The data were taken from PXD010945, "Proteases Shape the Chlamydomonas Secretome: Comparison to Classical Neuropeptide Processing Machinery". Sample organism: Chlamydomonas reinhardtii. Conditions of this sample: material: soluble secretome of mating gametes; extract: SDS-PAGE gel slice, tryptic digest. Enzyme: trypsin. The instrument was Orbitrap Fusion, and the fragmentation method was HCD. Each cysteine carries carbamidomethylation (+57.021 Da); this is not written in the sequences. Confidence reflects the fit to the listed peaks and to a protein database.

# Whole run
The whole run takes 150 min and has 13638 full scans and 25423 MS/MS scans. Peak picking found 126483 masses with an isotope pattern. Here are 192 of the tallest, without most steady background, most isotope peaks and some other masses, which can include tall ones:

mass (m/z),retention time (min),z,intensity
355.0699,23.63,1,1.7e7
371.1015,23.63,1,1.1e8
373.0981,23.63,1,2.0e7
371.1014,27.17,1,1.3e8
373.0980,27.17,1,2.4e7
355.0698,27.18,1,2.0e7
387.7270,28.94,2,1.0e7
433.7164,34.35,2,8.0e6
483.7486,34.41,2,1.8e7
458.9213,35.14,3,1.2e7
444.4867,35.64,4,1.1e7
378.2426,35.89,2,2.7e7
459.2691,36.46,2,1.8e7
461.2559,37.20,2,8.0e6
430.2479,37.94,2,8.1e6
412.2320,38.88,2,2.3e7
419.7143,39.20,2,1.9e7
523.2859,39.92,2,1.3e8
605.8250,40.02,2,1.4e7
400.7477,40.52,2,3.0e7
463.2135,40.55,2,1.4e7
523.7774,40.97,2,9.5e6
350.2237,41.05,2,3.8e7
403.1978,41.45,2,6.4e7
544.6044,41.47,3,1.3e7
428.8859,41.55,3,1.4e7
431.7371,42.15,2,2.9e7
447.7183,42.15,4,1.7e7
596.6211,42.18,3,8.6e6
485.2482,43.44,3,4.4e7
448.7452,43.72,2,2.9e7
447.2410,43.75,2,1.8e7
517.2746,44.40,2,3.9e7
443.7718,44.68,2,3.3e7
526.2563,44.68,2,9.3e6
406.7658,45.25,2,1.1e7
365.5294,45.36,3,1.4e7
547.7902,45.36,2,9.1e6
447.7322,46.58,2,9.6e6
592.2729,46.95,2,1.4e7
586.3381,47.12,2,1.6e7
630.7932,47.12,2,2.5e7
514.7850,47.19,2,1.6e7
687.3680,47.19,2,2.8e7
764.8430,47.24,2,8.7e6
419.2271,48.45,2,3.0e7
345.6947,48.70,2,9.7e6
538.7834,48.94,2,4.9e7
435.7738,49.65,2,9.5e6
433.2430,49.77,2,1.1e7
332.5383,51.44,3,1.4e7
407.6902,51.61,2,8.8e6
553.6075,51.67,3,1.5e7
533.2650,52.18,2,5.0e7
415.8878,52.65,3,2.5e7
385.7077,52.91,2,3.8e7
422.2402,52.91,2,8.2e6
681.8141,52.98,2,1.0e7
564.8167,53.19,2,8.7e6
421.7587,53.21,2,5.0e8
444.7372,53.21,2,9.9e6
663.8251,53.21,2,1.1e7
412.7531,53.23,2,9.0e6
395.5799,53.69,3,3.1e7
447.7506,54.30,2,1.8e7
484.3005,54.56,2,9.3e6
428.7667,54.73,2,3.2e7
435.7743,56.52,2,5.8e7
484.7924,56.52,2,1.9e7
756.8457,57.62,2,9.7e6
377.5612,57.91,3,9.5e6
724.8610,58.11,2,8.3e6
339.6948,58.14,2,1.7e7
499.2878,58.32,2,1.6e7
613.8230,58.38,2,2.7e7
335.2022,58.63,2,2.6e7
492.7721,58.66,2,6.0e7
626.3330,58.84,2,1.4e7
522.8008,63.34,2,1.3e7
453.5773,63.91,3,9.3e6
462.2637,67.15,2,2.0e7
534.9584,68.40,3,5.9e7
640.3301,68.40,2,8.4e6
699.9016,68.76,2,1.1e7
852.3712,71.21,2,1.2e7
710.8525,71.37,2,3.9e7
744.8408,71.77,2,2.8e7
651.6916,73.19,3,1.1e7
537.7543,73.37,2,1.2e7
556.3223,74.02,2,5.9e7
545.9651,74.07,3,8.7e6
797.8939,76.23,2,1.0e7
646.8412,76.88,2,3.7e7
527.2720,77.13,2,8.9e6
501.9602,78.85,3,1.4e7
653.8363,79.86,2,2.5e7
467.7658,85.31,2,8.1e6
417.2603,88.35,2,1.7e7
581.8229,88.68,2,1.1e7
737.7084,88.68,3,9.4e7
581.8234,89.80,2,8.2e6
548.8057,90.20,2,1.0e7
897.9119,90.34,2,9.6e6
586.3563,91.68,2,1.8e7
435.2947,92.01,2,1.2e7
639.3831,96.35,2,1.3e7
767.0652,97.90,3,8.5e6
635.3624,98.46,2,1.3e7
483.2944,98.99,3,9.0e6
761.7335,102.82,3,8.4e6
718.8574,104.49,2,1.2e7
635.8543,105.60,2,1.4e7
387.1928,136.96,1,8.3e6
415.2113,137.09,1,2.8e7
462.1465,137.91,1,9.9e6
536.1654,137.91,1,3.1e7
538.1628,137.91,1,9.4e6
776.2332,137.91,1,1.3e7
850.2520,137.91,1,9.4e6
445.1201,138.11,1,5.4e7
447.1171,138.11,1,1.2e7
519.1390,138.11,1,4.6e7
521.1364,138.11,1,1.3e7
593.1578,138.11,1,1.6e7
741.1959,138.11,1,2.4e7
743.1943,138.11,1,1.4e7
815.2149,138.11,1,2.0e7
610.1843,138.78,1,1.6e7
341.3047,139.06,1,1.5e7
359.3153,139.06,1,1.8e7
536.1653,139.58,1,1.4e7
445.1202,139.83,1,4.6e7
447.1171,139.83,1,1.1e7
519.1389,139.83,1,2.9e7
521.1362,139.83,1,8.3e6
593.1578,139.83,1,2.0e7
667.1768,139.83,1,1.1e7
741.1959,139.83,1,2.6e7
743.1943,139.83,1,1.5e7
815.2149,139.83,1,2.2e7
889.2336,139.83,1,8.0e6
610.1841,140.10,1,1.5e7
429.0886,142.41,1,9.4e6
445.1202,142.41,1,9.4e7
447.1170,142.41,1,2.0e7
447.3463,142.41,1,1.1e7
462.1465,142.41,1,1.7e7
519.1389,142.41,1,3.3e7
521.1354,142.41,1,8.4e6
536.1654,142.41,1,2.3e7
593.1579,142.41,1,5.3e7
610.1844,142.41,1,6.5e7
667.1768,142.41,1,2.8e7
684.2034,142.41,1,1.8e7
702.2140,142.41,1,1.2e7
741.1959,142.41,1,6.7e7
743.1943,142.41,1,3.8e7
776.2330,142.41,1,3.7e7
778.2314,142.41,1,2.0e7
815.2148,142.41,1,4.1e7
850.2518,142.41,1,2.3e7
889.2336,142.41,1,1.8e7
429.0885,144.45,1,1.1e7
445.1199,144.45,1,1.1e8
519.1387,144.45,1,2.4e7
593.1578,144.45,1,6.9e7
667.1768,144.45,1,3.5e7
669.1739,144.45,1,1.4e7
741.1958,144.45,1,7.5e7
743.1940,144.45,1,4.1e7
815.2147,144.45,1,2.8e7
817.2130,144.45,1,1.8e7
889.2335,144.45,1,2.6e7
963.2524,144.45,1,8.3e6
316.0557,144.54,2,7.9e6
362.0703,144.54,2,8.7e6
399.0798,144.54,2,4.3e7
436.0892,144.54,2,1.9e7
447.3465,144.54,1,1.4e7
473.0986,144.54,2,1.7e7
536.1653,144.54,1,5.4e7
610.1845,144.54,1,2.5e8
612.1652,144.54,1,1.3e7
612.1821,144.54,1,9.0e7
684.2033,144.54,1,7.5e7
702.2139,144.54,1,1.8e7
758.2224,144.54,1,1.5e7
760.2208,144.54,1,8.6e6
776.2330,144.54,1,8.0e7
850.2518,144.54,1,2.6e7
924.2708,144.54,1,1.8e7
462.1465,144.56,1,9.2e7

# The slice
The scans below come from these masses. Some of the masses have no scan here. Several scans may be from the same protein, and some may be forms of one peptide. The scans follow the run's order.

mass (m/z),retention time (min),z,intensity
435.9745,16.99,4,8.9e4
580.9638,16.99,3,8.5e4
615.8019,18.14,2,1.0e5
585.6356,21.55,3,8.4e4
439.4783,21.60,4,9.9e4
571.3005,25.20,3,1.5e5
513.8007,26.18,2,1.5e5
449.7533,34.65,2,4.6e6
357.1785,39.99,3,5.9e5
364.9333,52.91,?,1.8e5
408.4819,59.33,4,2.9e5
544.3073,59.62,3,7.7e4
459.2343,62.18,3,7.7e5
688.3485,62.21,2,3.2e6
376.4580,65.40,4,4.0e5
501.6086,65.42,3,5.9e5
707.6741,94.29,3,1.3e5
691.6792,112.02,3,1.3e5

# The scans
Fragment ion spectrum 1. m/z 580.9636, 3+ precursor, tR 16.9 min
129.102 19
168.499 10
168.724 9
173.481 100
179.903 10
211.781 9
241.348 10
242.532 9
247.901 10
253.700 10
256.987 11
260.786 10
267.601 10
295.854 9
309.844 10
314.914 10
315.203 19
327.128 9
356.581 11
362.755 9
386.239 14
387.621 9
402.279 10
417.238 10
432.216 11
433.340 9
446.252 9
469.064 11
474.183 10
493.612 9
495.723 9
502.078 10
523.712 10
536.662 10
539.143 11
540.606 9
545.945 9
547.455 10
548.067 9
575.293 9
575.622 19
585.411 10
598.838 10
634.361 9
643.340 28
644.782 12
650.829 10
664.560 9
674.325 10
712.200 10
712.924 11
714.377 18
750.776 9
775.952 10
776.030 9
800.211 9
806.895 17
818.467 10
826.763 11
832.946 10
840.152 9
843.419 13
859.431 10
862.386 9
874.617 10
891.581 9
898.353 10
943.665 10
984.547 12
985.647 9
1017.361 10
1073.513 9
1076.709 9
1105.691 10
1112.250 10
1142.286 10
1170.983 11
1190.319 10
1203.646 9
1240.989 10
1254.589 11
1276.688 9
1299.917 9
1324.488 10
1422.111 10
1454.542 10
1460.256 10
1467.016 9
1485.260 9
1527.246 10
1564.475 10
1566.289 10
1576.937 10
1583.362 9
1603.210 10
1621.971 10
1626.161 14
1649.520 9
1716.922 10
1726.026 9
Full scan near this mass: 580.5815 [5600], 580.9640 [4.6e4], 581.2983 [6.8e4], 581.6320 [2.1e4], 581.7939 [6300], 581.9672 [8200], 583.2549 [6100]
Match: KDEKPATQEAGAEAPAK [very likely]
Marked peaks:
129.102 y1-H2O
315.203 y3
386.239 y4
575.293 p-NH3(3+)
643.340 y7
714.377 y8
806.895 y16(2+)
843.419 y9

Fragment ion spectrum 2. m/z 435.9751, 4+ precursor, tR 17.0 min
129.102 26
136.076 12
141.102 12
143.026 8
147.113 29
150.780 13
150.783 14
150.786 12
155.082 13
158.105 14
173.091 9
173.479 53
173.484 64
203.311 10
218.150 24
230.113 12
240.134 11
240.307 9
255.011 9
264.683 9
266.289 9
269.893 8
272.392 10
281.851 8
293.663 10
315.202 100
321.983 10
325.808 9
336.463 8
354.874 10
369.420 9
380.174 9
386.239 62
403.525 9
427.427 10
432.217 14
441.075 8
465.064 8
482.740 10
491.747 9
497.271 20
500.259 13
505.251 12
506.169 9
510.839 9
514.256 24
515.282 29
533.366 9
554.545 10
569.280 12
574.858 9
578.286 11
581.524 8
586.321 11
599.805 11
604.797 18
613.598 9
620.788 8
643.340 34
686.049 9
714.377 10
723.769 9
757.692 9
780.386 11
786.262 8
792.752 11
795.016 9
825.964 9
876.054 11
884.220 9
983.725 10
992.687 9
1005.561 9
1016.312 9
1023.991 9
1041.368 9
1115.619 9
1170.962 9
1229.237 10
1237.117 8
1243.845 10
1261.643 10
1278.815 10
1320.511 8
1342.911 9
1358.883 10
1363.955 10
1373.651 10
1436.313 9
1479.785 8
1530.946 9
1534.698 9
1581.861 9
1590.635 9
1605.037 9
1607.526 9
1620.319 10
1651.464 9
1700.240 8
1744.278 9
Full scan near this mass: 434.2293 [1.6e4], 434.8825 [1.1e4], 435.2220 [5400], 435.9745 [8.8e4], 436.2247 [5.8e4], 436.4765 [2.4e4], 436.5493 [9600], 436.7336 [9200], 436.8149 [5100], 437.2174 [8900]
The same neutral mass as scan 1, in a different charge state and at about the same time. Shared peaks include that scan's y3, y4, y7 and y8.
Match: KDEKPATQEAGAEAPAK [near certain]
Marked peaks:
129.102 y1-H2O
147.113 y1
158.105 y3(2+)
218.150 y2
240.134 internal APA
293.663 y6(2+)
315.202 y3
386.239 y4
497.271 y5-H2O
505.251 b9-H2O(2+)
514.256 b9(2+)
515.282 y5
569.280 b11-H2O(2+)
578.286 b11(2+)
586.321 y6
604.797 b12-H2O(2+)
643.340 y7
714.377 y8

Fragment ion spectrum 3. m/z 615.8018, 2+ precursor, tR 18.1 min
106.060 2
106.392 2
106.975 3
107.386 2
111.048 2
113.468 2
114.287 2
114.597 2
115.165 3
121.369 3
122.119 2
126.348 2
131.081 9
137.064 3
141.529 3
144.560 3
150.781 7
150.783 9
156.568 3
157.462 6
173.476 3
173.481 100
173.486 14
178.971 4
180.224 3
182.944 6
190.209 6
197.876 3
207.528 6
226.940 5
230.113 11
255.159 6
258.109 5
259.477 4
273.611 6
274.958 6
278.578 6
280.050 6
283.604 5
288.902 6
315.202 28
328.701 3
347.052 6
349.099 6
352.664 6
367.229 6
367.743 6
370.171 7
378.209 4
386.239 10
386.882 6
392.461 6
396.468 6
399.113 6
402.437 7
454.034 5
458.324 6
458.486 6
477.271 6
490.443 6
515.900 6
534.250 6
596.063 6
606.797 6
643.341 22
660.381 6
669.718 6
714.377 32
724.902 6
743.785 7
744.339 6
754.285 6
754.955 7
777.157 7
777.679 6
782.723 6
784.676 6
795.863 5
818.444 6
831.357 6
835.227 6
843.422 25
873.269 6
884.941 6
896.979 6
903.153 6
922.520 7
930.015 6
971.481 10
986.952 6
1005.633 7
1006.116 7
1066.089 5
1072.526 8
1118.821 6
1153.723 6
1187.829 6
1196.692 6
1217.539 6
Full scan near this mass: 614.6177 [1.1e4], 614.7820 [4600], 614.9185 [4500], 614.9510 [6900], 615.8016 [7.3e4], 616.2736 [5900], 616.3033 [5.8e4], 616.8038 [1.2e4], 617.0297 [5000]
Match: SATQEAGAEAPAK [near certain]
Marked peaks:
131.081 a2
258.109 internal EAG
315.202 y3
370.171 b4-H2O
386.239 y4
606.797 p-H2O(2+)
643.341 y7
714.377 y8
843.422 y9
971.481 y10
1072.526 y11

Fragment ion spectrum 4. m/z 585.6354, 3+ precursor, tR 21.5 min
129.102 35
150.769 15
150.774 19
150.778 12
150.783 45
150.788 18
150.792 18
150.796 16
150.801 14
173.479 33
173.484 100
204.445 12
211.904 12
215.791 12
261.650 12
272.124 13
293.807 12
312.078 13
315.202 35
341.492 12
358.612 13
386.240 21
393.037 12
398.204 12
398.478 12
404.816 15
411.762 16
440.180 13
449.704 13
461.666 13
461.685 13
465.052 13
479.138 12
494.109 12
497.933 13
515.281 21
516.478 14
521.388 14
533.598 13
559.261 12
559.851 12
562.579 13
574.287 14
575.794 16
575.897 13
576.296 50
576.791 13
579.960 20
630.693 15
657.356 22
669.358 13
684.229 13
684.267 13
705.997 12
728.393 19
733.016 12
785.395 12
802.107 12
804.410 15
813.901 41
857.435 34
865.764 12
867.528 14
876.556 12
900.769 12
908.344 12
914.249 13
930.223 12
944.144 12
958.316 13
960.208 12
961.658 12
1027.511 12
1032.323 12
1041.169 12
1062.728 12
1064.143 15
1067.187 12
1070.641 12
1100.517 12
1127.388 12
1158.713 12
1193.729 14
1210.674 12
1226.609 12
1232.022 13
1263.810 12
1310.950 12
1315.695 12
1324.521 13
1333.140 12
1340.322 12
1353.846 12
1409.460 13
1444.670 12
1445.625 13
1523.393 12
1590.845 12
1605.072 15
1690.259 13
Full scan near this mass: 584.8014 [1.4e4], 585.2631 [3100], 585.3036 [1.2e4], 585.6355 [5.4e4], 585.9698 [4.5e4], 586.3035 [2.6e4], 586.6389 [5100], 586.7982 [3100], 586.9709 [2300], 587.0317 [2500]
Match: KDEKPATQEAAAEAPAK [near certain]
Marked peaks:
129.102 y1-H2O
315.202 y3
386.240 y4
515.281 y5
579.960 p-NH3(3+)
657.356 y7
669.358 b6
728.393 y8
813.901 y16(2+)
857.435 y9
1027.511 b9

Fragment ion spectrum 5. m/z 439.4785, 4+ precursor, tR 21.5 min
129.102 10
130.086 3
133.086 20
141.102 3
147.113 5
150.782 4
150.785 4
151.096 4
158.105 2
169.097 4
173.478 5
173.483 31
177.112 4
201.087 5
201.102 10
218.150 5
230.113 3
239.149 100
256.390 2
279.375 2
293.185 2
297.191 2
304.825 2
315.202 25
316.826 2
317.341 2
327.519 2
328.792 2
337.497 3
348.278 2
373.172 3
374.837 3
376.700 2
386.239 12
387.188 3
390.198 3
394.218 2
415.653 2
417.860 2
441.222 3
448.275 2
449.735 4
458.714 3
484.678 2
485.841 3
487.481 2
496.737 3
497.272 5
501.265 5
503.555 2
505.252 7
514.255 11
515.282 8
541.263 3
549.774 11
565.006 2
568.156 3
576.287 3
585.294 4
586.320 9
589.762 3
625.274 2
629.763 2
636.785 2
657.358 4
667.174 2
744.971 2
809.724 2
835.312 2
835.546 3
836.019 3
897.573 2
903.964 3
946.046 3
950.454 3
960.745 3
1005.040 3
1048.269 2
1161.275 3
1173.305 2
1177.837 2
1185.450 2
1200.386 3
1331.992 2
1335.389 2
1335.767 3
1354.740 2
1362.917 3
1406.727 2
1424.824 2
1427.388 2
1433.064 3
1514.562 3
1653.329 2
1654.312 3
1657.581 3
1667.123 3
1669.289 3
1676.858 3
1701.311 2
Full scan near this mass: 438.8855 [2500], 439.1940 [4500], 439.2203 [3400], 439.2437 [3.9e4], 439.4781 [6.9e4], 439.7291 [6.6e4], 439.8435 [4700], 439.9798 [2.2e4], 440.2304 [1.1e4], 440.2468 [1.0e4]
The same neutral mass as scan 4, in a different charge state and at about the same time. The peaks in common include scan 4's y3, y4, y5 and y7.
Match: KDEKPATQEAAAEAPAK [near certain]
Marked peaks:
129.102 y1-H2O
130.086 y1-NH3
147.113 y1
158.105 y3(2+)
218.150 y2
297.191 y3-H2O
315.202 y3
373.172 b3
376.700 b7-H2O(2+)
386.239 y4
441.222 b8-NH3(2+)
449.735 b8(2+)
497.272 y5-H2O
501.265 b4
505.252 b9-H2O(2+)
514.255 b9(2+)
515.282 y5
541.263 b10-NH3(2+)
549.774 b10(2+)
576.287 b11-H2O(2+)
585.294 b11(2+)
586.320 y6
657.358 y7

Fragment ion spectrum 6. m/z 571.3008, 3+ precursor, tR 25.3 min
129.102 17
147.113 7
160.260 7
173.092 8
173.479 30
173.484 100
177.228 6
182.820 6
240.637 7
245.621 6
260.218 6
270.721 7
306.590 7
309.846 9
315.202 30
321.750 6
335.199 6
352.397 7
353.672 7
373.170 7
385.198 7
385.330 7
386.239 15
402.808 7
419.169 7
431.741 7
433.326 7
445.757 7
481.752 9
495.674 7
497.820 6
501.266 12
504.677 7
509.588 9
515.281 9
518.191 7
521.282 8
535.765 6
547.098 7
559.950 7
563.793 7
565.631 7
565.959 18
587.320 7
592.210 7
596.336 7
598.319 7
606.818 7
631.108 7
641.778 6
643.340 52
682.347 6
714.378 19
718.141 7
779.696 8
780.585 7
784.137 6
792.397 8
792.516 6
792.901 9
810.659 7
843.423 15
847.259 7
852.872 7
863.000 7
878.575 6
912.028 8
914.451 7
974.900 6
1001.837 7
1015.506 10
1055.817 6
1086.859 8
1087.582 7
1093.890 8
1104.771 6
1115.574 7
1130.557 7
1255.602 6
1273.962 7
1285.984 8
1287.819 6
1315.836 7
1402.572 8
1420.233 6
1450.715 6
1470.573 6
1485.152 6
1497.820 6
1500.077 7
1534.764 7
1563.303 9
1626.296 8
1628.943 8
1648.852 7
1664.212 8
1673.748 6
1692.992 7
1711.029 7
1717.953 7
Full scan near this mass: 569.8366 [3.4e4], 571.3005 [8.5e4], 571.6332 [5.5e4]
Match: KDEKPVTAEAGAEAPAK [near certain]
Marked peaks:
129.102 y1-H2O
147.113 y1
315.202 y3
373.170 b3
386.239 y4
501.266 b4
515.281 y5
563.793 b11(2+)
598.319 b5
643.340 y7
714.378 y8
792.397 y16(2+)
792.901 y16(2+) iso1
843.423 y9
914.451 y10
1015.506 y11

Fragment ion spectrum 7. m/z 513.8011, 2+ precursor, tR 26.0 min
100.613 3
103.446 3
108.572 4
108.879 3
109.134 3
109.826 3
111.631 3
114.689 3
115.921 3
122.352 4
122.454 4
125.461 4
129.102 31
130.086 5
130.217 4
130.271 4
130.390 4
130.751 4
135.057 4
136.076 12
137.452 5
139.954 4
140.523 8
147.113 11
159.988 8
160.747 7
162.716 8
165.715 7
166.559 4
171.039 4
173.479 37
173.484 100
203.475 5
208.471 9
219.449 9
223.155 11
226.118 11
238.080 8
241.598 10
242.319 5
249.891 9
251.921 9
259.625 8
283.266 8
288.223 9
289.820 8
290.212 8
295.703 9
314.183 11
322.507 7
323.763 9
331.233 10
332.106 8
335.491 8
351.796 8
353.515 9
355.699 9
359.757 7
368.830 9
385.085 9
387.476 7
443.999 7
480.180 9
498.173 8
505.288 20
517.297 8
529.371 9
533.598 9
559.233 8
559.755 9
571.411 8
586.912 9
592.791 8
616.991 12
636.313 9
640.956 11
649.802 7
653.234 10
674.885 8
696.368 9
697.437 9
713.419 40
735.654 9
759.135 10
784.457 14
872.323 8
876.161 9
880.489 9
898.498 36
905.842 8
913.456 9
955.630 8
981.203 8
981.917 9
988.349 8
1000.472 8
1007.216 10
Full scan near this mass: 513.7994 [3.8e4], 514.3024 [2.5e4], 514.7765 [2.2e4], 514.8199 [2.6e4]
Match: KNAPVGEALK [near certain]
Marked peaks:
129.102 y1-H2O
130.086 y1-NH3
147.113 y1
226.118 b2-NH3
314.183 b3
331.233 y3
505.288 p-NH3(2+)
517.297 y5
696.368 b7
713.419 y7
784.457 y8
880.489 b9
898.498 y9

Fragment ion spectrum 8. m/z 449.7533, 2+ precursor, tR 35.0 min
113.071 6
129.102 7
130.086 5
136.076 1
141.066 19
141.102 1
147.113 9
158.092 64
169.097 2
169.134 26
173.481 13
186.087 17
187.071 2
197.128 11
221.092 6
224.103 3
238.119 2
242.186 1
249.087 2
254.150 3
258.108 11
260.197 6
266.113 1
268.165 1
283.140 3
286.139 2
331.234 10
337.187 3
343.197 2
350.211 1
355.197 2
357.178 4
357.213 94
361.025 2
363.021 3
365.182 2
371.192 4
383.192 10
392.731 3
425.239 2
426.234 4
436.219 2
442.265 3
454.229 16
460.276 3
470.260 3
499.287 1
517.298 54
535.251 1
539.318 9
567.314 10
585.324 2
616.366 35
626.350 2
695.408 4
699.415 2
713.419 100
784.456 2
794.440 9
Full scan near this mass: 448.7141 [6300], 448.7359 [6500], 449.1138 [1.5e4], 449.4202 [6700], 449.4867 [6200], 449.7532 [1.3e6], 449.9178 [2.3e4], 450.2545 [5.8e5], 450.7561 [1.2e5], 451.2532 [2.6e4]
Against scan 7, this peptide measures about 128.10 Da lighter. The peaks in common include that scan's y1, y3, y5, y7 and y8. Shifted by that mass: that scan's b3 to 186.087 (b2 here).
Match: NAPVGEALK [near certain]
Marked peaks:
129.102 y1-H2O
130.086 y1-NH3
141.102 internal AP-CO
147.113 y1
158.092 a2
169.097 internal AP
169.134 internal PV-CO
186.087 b2
187.071 internal GE
197.128 internal PV
242.186 y2-H2O
254.150 internal PVG
258.108 internal GEA
260.197 y2
266.113 b3-NH3
268.165 internal APV
283.140 b3
286.139 internal VGE
331.234 y3
357.178 internal VGEA
357.213 y7(2+)
365.182 b4-NH3
371.192 internal GEAL
383.192 internal PVGE
392.731 y8(2+)
442.265 y4-H2O
454.229 internal PVGEA
460.276 y4
499.287 y5-H2O
517.298 y5
567.314 internal PVGEAL
616.366 y6
695.408 y7-H2O
713.419 y7
784.456 y8

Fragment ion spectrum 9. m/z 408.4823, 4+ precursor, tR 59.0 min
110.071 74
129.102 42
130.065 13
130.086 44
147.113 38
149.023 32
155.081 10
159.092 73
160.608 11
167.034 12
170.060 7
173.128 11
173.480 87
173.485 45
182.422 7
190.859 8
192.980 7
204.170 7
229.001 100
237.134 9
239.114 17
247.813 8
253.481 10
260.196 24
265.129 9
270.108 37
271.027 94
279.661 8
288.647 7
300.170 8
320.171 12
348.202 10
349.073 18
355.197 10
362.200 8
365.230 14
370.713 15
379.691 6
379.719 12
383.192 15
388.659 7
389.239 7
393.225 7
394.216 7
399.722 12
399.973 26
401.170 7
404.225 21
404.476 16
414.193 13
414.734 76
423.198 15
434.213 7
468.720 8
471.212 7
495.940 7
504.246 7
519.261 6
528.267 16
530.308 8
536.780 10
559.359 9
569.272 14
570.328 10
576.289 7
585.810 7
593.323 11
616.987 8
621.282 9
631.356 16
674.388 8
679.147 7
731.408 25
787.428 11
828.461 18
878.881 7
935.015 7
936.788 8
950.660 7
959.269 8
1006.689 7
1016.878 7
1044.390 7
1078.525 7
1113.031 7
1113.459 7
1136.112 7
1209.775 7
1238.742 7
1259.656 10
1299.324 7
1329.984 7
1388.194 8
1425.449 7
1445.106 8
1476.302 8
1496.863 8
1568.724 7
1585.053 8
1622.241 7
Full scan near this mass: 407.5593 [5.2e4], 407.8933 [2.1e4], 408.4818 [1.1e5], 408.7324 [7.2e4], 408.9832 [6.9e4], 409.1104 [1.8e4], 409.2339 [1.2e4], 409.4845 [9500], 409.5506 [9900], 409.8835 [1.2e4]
Match: KVHTVTHPGDLWLK [near certain]
Marked peaks:
110.071 immonium H
129.102 y1-H2O
130.086 y1-NH3
147.113 y1
159.092 immonium W
260.196 y2
270.108 internal PGD
348.202 b3-NH3
365.230 b3
383.192 internal PGDL
393.225 b7-H2O(2+)
404.225 p-NH3(4+)
404.476 p-NH3(4+) iso1
414.734 y7(2+)
528.267 b10-NH3(2+)
536.780 b10(2+)
559.359 y4
569.272 internal PGDLW
593.323 b11(2+)
674.388 y5
731.408 y6
828.461 y7

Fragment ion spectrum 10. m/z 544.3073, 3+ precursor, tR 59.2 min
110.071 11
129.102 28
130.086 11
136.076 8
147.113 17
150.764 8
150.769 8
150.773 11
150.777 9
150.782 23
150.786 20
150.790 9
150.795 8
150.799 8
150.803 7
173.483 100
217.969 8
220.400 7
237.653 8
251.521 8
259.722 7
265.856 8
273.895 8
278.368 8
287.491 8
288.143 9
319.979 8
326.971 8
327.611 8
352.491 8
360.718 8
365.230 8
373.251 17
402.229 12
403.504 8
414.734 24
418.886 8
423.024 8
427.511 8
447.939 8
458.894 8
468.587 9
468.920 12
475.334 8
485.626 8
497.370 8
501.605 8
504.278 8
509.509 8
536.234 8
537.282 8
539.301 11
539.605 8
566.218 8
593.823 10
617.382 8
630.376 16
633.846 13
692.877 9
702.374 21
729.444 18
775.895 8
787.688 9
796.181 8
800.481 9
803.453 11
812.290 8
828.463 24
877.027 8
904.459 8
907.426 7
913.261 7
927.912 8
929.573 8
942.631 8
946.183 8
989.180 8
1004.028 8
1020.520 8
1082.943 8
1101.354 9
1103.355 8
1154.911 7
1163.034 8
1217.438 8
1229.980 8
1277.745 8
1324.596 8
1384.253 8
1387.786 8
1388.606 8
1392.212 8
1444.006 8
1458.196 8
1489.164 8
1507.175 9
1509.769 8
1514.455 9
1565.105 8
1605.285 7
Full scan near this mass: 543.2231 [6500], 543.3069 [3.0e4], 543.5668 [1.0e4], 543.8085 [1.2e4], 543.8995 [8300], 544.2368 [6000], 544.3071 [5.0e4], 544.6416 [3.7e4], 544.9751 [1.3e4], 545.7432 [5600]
The same neutral mass as scan 9, in a different charge state and at about the same time. The peaks in common include scan 9's b3, y1, y7 and y7(2+).
Match: KVHTVTHPGDLWLK [very likely]
Marked peaks:
110.071 immonium H
129.102 y1-H2O
130.086 y1-NH3
147.113 y1
365.230 b3
402.229 b7(2+)
414.734 y7(2+)
468.587 y12(3+)
468.920 y12(3+) iso1
501.605 y13(3+)
633.846 y11(2+)
702.374 y12(2+)
803.453 b7
828.463 y7

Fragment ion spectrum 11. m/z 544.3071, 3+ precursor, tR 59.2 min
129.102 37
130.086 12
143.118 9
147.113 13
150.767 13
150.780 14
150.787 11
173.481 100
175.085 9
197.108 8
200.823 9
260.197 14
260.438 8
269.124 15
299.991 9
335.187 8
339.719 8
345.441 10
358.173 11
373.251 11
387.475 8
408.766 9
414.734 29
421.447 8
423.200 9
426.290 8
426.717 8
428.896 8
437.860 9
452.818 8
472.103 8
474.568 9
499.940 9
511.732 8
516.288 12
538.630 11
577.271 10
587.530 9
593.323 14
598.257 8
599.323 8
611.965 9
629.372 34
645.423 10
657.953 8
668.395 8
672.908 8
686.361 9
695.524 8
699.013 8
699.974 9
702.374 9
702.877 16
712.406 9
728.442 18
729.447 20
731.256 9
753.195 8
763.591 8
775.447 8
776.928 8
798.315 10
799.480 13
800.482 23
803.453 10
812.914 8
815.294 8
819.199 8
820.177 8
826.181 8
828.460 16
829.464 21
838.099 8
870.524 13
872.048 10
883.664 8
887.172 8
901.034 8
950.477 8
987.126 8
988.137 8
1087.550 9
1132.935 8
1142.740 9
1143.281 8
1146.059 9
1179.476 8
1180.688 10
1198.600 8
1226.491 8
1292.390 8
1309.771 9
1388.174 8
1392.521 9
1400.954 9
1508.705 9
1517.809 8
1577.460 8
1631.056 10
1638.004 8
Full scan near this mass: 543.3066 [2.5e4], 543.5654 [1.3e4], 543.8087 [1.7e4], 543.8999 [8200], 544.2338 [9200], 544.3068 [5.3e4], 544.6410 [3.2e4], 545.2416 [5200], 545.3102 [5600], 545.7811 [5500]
Same precursor as scan 10 and at about the same time. The peaks in common include that scan's b7, y1, y7, y7(2+) and y12(2+).
Match: KVHTVTHPGDLWLK [very likely]
Marked peaks:
129.102 y1-H2O
130.086 y1-NH3
147.113 y1
260.197 y2
414.734 y7(2+)
538.630 p-NH3(3+)
593.323 b11(2+)
686.361 b12(2+)
702.374 y12(2+)
803.453 b7
828.460 y7
Apparently also in the isolation window: GASAAVLNAVGR (2+, m/z 543.31): b5 358.173, y5 516.288, y6 629.372, y7 728.442, y8 799.480

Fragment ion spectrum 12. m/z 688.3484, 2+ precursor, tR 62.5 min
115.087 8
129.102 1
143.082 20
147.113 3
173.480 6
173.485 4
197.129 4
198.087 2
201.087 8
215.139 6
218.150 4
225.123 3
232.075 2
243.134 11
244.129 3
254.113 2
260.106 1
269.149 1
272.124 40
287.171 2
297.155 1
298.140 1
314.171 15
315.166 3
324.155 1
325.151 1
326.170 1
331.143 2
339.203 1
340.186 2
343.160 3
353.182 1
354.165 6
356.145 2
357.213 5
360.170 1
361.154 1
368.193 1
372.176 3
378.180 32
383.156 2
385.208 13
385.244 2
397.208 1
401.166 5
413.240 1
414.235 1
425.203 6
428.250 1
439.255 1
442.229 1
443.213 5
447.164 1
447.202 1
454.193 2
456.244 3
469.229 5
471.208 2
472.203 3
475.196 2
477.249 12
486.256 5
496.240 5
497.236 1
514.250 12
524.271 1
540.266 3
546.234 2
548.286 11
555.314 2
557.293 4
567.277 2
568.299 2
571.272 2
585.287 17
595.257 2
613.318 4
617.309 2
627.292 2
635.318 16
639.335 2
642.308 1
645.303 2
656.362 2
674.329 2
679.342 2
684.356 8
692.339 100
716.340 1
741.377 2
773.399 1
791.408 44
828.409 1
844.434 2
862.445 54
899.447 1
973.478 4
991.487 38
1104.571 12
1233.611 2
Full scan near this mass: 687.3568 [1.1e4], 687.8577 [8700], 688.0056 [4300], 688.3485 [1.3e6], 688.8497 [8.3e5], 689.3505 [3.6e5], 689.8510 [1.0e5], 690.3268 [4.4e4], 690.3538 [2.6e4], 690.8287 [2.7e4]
Match: AAELEAVGSAVCAK [near certain]
Marked peaks:
115.087 a2
129.102 y1-H2O
143.082 b2
147.113 y1
201.087 internal AE
215.139 internal EL-CO
218.150 y2
225.123 internal EL-H2O
232.075 internal CA
243.134 internal EL
244.129 a3
254.113 b3-H2O
260.106 internal VC
272.124 b3
314.171 internal AEL
315.166 internal AVGS
331.143 internal AVC
354.165 internal ELE-H2O
357.213 a4
360.170 y3-H2O
361.154 y3-NH3
372.176 internal ELE
378.180 y3
385.208 b4
413.240 internal LEAV
443.213 internal AELE
477.249 y4
486.256 a5
514.250 b5
548.286 y5
557.293 a6
567.277 b6-H2O
585.287 b6
617.309 y12(2+)
635.318 y6
656.362 a7
674.329 y7-H2O
679.342 p-H2O(2+)
684.356 b7
692.339 y7
741.377 b8
773.399 y8-H2O
791.408 y8
828.409 b9
844.434 y9-H2O
862.445 y9
899.447 b10
973.478 y10-H2O
991.487 y10
1104.571 y11
1233.611 y12

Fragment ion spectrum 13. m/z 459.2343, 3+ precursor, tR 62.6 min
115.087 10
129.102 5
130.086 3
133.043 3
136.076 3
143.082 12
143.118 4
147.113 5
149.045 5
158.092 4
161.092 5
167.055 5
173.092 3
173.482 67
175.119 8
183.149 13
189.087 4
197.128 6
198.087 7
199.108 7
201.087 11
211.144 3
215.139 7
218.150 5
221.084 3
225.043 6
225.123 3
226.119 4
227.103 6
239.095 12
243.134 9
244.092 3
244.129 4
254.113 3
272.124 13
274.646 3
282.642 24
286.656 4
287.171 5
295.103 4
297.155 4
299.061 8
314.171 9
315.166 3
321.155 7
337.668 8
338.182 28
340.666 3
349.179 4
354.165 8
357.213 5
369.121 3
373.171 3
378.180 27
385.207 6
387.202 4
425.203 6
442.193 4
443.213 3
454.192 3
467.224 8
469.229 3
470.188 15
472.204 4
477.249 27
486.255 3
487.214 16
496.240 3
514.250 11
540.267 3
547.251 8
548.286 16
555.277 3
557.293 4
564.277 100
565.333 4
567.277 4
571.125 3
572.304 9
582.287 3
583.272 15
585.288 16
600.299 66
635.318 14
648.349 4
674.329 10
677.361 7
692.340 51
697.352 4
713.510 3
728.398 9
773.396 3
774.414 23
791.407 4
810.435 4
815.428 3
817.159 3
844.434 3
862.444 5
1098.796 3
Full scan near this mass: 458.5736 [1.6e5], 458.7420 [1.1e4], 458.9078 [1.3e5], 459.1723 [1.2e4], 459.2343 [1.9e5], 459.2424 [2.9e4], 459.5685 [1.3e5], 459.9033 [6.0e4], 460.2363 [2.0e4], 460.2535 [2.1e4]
The same neutral mass as scan 12, in a different charge state and at about the same time. Shared peaks include scan 12's y2, y3, y4, y5, y6, y7, y8 and y9.
Match: AAELEAVGSAVCAK [near certain]
Marked peaks:
115.087 a2
129.102 y1-H2O
130.086 y1-NH3
133.043 immonium C(cam)
143.082 b2
147.113 y1
218.150 y2
244.129 a3
254.113 b3-H2O
272.124 b3
274.646 y5(2+)
314.171 internal AEL
315.166 internal AVGS
337.668 y7-H2O(2+)
357.213 a4
378.180 y3
385.207 b4
387.202 y8-H2O(2+)
443.213 internal AELE
477.249 y4
486.255 a5
514.250 b5
548.286 y5
557.293 a6
567.277 b6-H2O
585.288 b6
635.318 y6
674.329 y7-H2O
692.340 y7
773.396 y8-H2O
791.407 y8
844.434 y9-H2O
862.444 y9
Apparently also in the isolation window: KDENIPLPEYR (3+, m/z 458.57): y1 175.119, y2 338.182, b3 373.171, y3 467.224, b4 487.214, y4 564.277, b5 600.299, y5 677.361, b6 697.352, y6 774.414, b7 810.435

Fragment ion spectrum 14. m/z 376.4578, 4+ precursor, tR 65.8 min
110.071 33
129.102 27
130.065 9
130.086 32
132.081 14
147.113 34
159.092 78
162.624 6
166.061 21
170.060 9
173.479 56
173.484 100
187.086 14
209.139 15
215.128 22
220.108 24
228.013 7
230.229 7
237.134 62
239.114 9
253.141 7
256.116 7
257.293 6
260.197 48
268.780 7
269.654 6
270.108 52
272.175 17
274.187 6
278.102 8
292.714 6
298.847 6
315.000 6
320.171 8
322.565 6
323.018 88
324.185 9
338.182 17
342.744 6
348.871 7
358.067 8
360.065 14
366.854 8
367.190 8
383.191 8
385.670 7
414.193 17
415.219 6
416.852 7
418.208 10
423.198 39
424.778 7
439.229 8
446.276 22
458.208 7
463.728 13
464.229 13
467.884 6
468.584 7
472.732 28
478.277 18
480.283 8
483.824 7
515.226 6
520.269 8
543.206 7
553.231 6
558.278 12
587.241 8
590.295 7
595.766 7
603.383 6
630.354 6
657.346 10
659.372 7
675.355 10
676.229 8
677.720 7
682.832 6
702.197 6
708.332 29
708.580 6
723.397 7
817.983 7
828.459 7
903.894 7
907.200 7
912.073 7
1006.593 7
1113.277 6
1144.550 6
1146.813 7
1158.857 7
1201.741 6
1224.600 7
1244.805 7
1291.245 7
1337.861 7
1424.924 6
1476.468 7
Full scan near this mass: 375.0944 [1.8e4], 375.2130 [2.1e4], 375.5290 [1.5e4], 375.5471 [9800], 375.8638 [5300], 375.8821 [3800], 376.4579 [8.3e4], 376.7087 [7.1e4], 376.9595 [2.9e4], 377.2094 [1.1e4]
Against scan 11, this peptide measures about 128.10 Da lighter. Recurring here: scan 11's y1, y2 and y7. Moved by the same mass: that scan's b7 to 675.355 (b6 here).
Match: VHTVTHPGDLWLK [near certain]
Marked peaks:
110.071 immonium H
129.102 y1-H2O
130.086 y1-NH3
147.113 y1
159.092 immonium W
209.139 a2
215.128 y3-NH3(2+)
237.134 b2
260.197 y2
269.654 b5(2+)
270.108 internal PGD
320.171 b3-H2O
338.182 b3
383.191 internal PGDL
415.219 b8(2+)
439.229 internal HTVT
446.276 y3
463.728 b9-H2O(2+)
464.229 b9-H2O(2+) iso1
468.584 y12(3+)
472.732 b9(2+)
520.269 b10-H2O(2+)
657.346 b6-H2O
675.355 b6
828.459 y7

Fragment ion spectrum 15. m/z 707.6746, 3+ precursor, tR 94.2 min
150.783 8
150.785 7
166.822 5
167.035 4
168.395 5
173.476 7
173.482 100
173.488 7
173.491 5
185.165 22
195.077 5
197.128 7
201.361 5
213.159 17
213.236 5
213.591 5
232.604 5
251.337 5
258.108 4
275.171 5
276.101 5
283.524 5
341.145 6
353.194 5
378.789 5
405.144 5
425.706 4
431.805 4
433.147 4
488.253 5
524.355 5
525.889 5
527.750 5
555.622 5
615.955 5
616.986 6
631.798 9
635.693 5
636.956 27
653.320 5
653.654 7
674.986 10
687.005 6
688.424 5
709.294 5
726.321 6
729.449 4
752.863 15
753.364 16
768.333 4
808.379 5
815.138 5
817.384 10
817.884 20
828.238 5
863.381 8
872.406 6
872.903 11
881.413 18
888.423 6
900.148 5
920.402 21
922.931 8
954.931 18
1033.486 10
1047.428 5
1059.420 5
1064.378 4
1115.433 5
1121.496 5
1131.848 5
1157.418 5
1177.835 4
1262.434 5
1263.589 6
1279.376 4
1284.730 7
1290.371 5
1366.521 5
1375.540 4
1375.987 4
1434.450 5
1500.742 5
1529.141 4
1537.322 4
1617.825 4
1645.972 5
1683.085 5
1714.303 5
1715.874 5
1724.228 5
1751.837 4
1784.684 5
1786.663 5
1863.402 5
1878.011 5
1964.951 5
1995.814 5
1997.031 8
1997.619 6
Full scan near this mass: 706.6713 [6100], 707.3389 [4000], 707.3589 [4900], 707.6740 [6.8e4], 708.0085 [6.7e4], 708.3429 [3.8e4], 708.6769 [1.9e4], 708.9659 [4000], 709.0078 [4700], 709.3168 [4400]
Match: VLM[Oxidation]QELETQLGHGW[Dioxidation]FER [very likely]
Marked peaks:
185.165 a2
213.159 b2
405.144 internal M[Oxidation]QE
488.253 b4
631.798 y10(2+)
636.956 y15(3+)
709.294 y5-NH3
726.321 y5
752.863 y12(2+)
753.364 y12(2+) iso1
808.379 y13-H2O(2+)
817.384 y13(2+)
863.381 y6
872.406 y14-H2O(2+)
872.903 y14-NH3(2+)
881.413 y14(2+)
920.402 y7
922.931 y15-CH4SO(2+)
954.931 y15(2+)
1033.486 y8

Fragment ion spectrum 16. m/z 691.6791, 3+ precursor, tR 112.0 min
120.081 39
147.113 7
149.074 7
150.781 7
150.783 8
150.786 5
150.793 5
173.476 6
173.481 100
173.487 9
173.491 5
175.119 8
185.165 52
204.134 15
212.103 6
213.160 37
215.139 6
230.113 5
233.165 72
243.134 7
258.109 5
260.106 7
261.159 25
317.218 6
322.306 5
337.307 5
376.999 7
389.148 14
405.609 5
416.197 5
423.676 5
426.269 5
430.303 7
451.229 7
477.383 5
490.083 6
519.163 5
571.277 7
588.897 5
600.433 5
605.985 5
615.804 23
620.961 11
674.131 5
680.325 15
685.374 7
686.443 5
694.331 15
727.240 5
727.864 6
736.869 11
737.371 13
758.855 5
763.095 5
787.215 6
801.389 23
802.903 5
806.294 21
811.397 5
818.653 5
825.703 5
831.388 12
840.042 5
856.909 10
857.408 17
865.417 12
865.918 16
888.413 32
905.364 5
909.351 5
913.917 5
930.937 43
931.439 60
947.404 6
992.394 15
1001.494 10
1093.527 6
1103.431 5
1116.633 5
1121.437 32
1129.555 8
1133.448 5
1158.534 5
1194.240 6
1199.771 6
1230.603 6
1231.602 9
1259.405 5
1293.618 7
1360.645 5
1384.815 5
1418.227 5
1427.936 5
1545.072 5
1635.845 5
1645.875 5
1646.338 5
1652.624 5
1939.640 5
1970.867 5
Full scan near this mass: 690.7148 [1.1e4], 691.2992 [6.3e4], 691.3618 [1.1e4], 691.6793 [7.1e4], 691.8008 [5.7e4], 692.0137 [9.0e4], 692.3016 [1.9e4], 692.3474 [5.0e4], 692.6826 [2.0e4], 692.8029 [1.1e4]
Against scan 15, this peptide measures about 47.99 Da lighter. The peaks in common include scan 15's b2. Shifted by that mass, divided by the ion's charge: that scan's y15(2+) to 930.937, y15(3+) to 620.961.
Match: VLMQELETQLGHGWFER [near certain]
Marked peaks:
120.081 immonium F
175.119 y1
185.165 a2
213.160 b2
389.148 internal MQE
416.197 y6(2+)
451.229 y3
615.804 y10(2+)
620.961 y15(3+)
680.325 y11(2+)
694.331 y5
727.864 y12-H2O(2+)
736.869 y12(2+)
737.371 y12(2+) iso1
801.389 y13(2+)
802.903 b14-H2O(2+)
831.388 y6
856.909 y14-NH3(2+)
857.408 y14-NH3(2+) iso1
865.417 y14(2+)
865.918 y14(2+) iso1
888.413 y7
930.937 y15(2+)
931.439 y15(2+) iso1
1001.494 y8
1129.555 y9
1230.603 y10
1231.602 y10 iso1

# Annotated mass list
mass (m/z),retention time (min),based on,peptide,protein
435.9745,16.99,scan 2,KDEKPATQEAGAEAPAK,a variant or close relative of Histone H2B.3 (P54346)
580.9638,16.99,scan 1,KDEKPATQEAGAEAPAK,a variant or close relative of Histone H2B.3 (P54346)
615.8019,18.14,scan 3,SATQEAGAEAPAK,a variant or close relative of Histone H2B.3 (P54346)
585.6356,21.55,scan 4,KDEKPATQEAAAEAPAK,a variant or close relative of Histone H2B.3 (P54346)
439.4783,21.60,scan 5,KDEKPATQEAAAEAPAK,a variant or close relative of Histone H2B.3 (P54346)
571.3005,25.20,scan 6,KDEKPVTAEAGAEAPAK,a variant or close relative of Histone H2B.3 (P54346)
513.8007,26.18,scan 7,KNAPVGEALK,CBS domain-containing protein (A8J5B8)
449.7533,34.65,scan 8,NAPVGEALK,CBS domain-containing protein (A8J5B8)
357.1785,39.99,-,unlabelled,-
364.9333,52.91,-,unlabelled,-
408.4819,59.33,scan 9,KVHTVTHPGDLWLK,CBS domain-containing protein (A8J5B8)
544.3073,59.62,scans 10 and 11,KVHTVTHPGDLWLK,CBS domain-containing protein (A8J5B8)
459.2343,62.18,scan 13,AAELEAVGSAVCAK,CBS domain-containing protein (A8J5B8)
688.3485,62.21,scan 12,AAELEAVGSAVCAK,CBS domain-containing protein (A8J5B8)
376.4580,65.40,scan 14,VHTVTHPGDLWLK,CBS domain-containing protein (A8J5B8)
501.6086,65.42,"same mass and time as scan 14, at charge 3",VHTVTHPGDLWLK,CBS domain-containing protein (A8J5B8)
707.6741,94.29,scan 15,VLM[Oxidation]QELETQLGHGW[Dioxidation]FER,CBS domain-containing protein (A8J5B8)
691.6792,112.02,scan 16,VLMQELETQLGHGWFER,CBS domain-containing protein (A8J5B8)

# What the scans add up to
- Scans 1, 2, 3, 4, 5 and 6: 4 peptides of Histone H2B.3 (P54346) or of its close relatives.
- Scans 7, 8, 9, 10, 11, 12, 13, 14, 15 and 16: 6 peptides of CBS domain-containing protein (CHLRE_12g528000v5, A8J5B8). These scans cover residues 36-45, 76-92 and 98-125 of its 409 residues.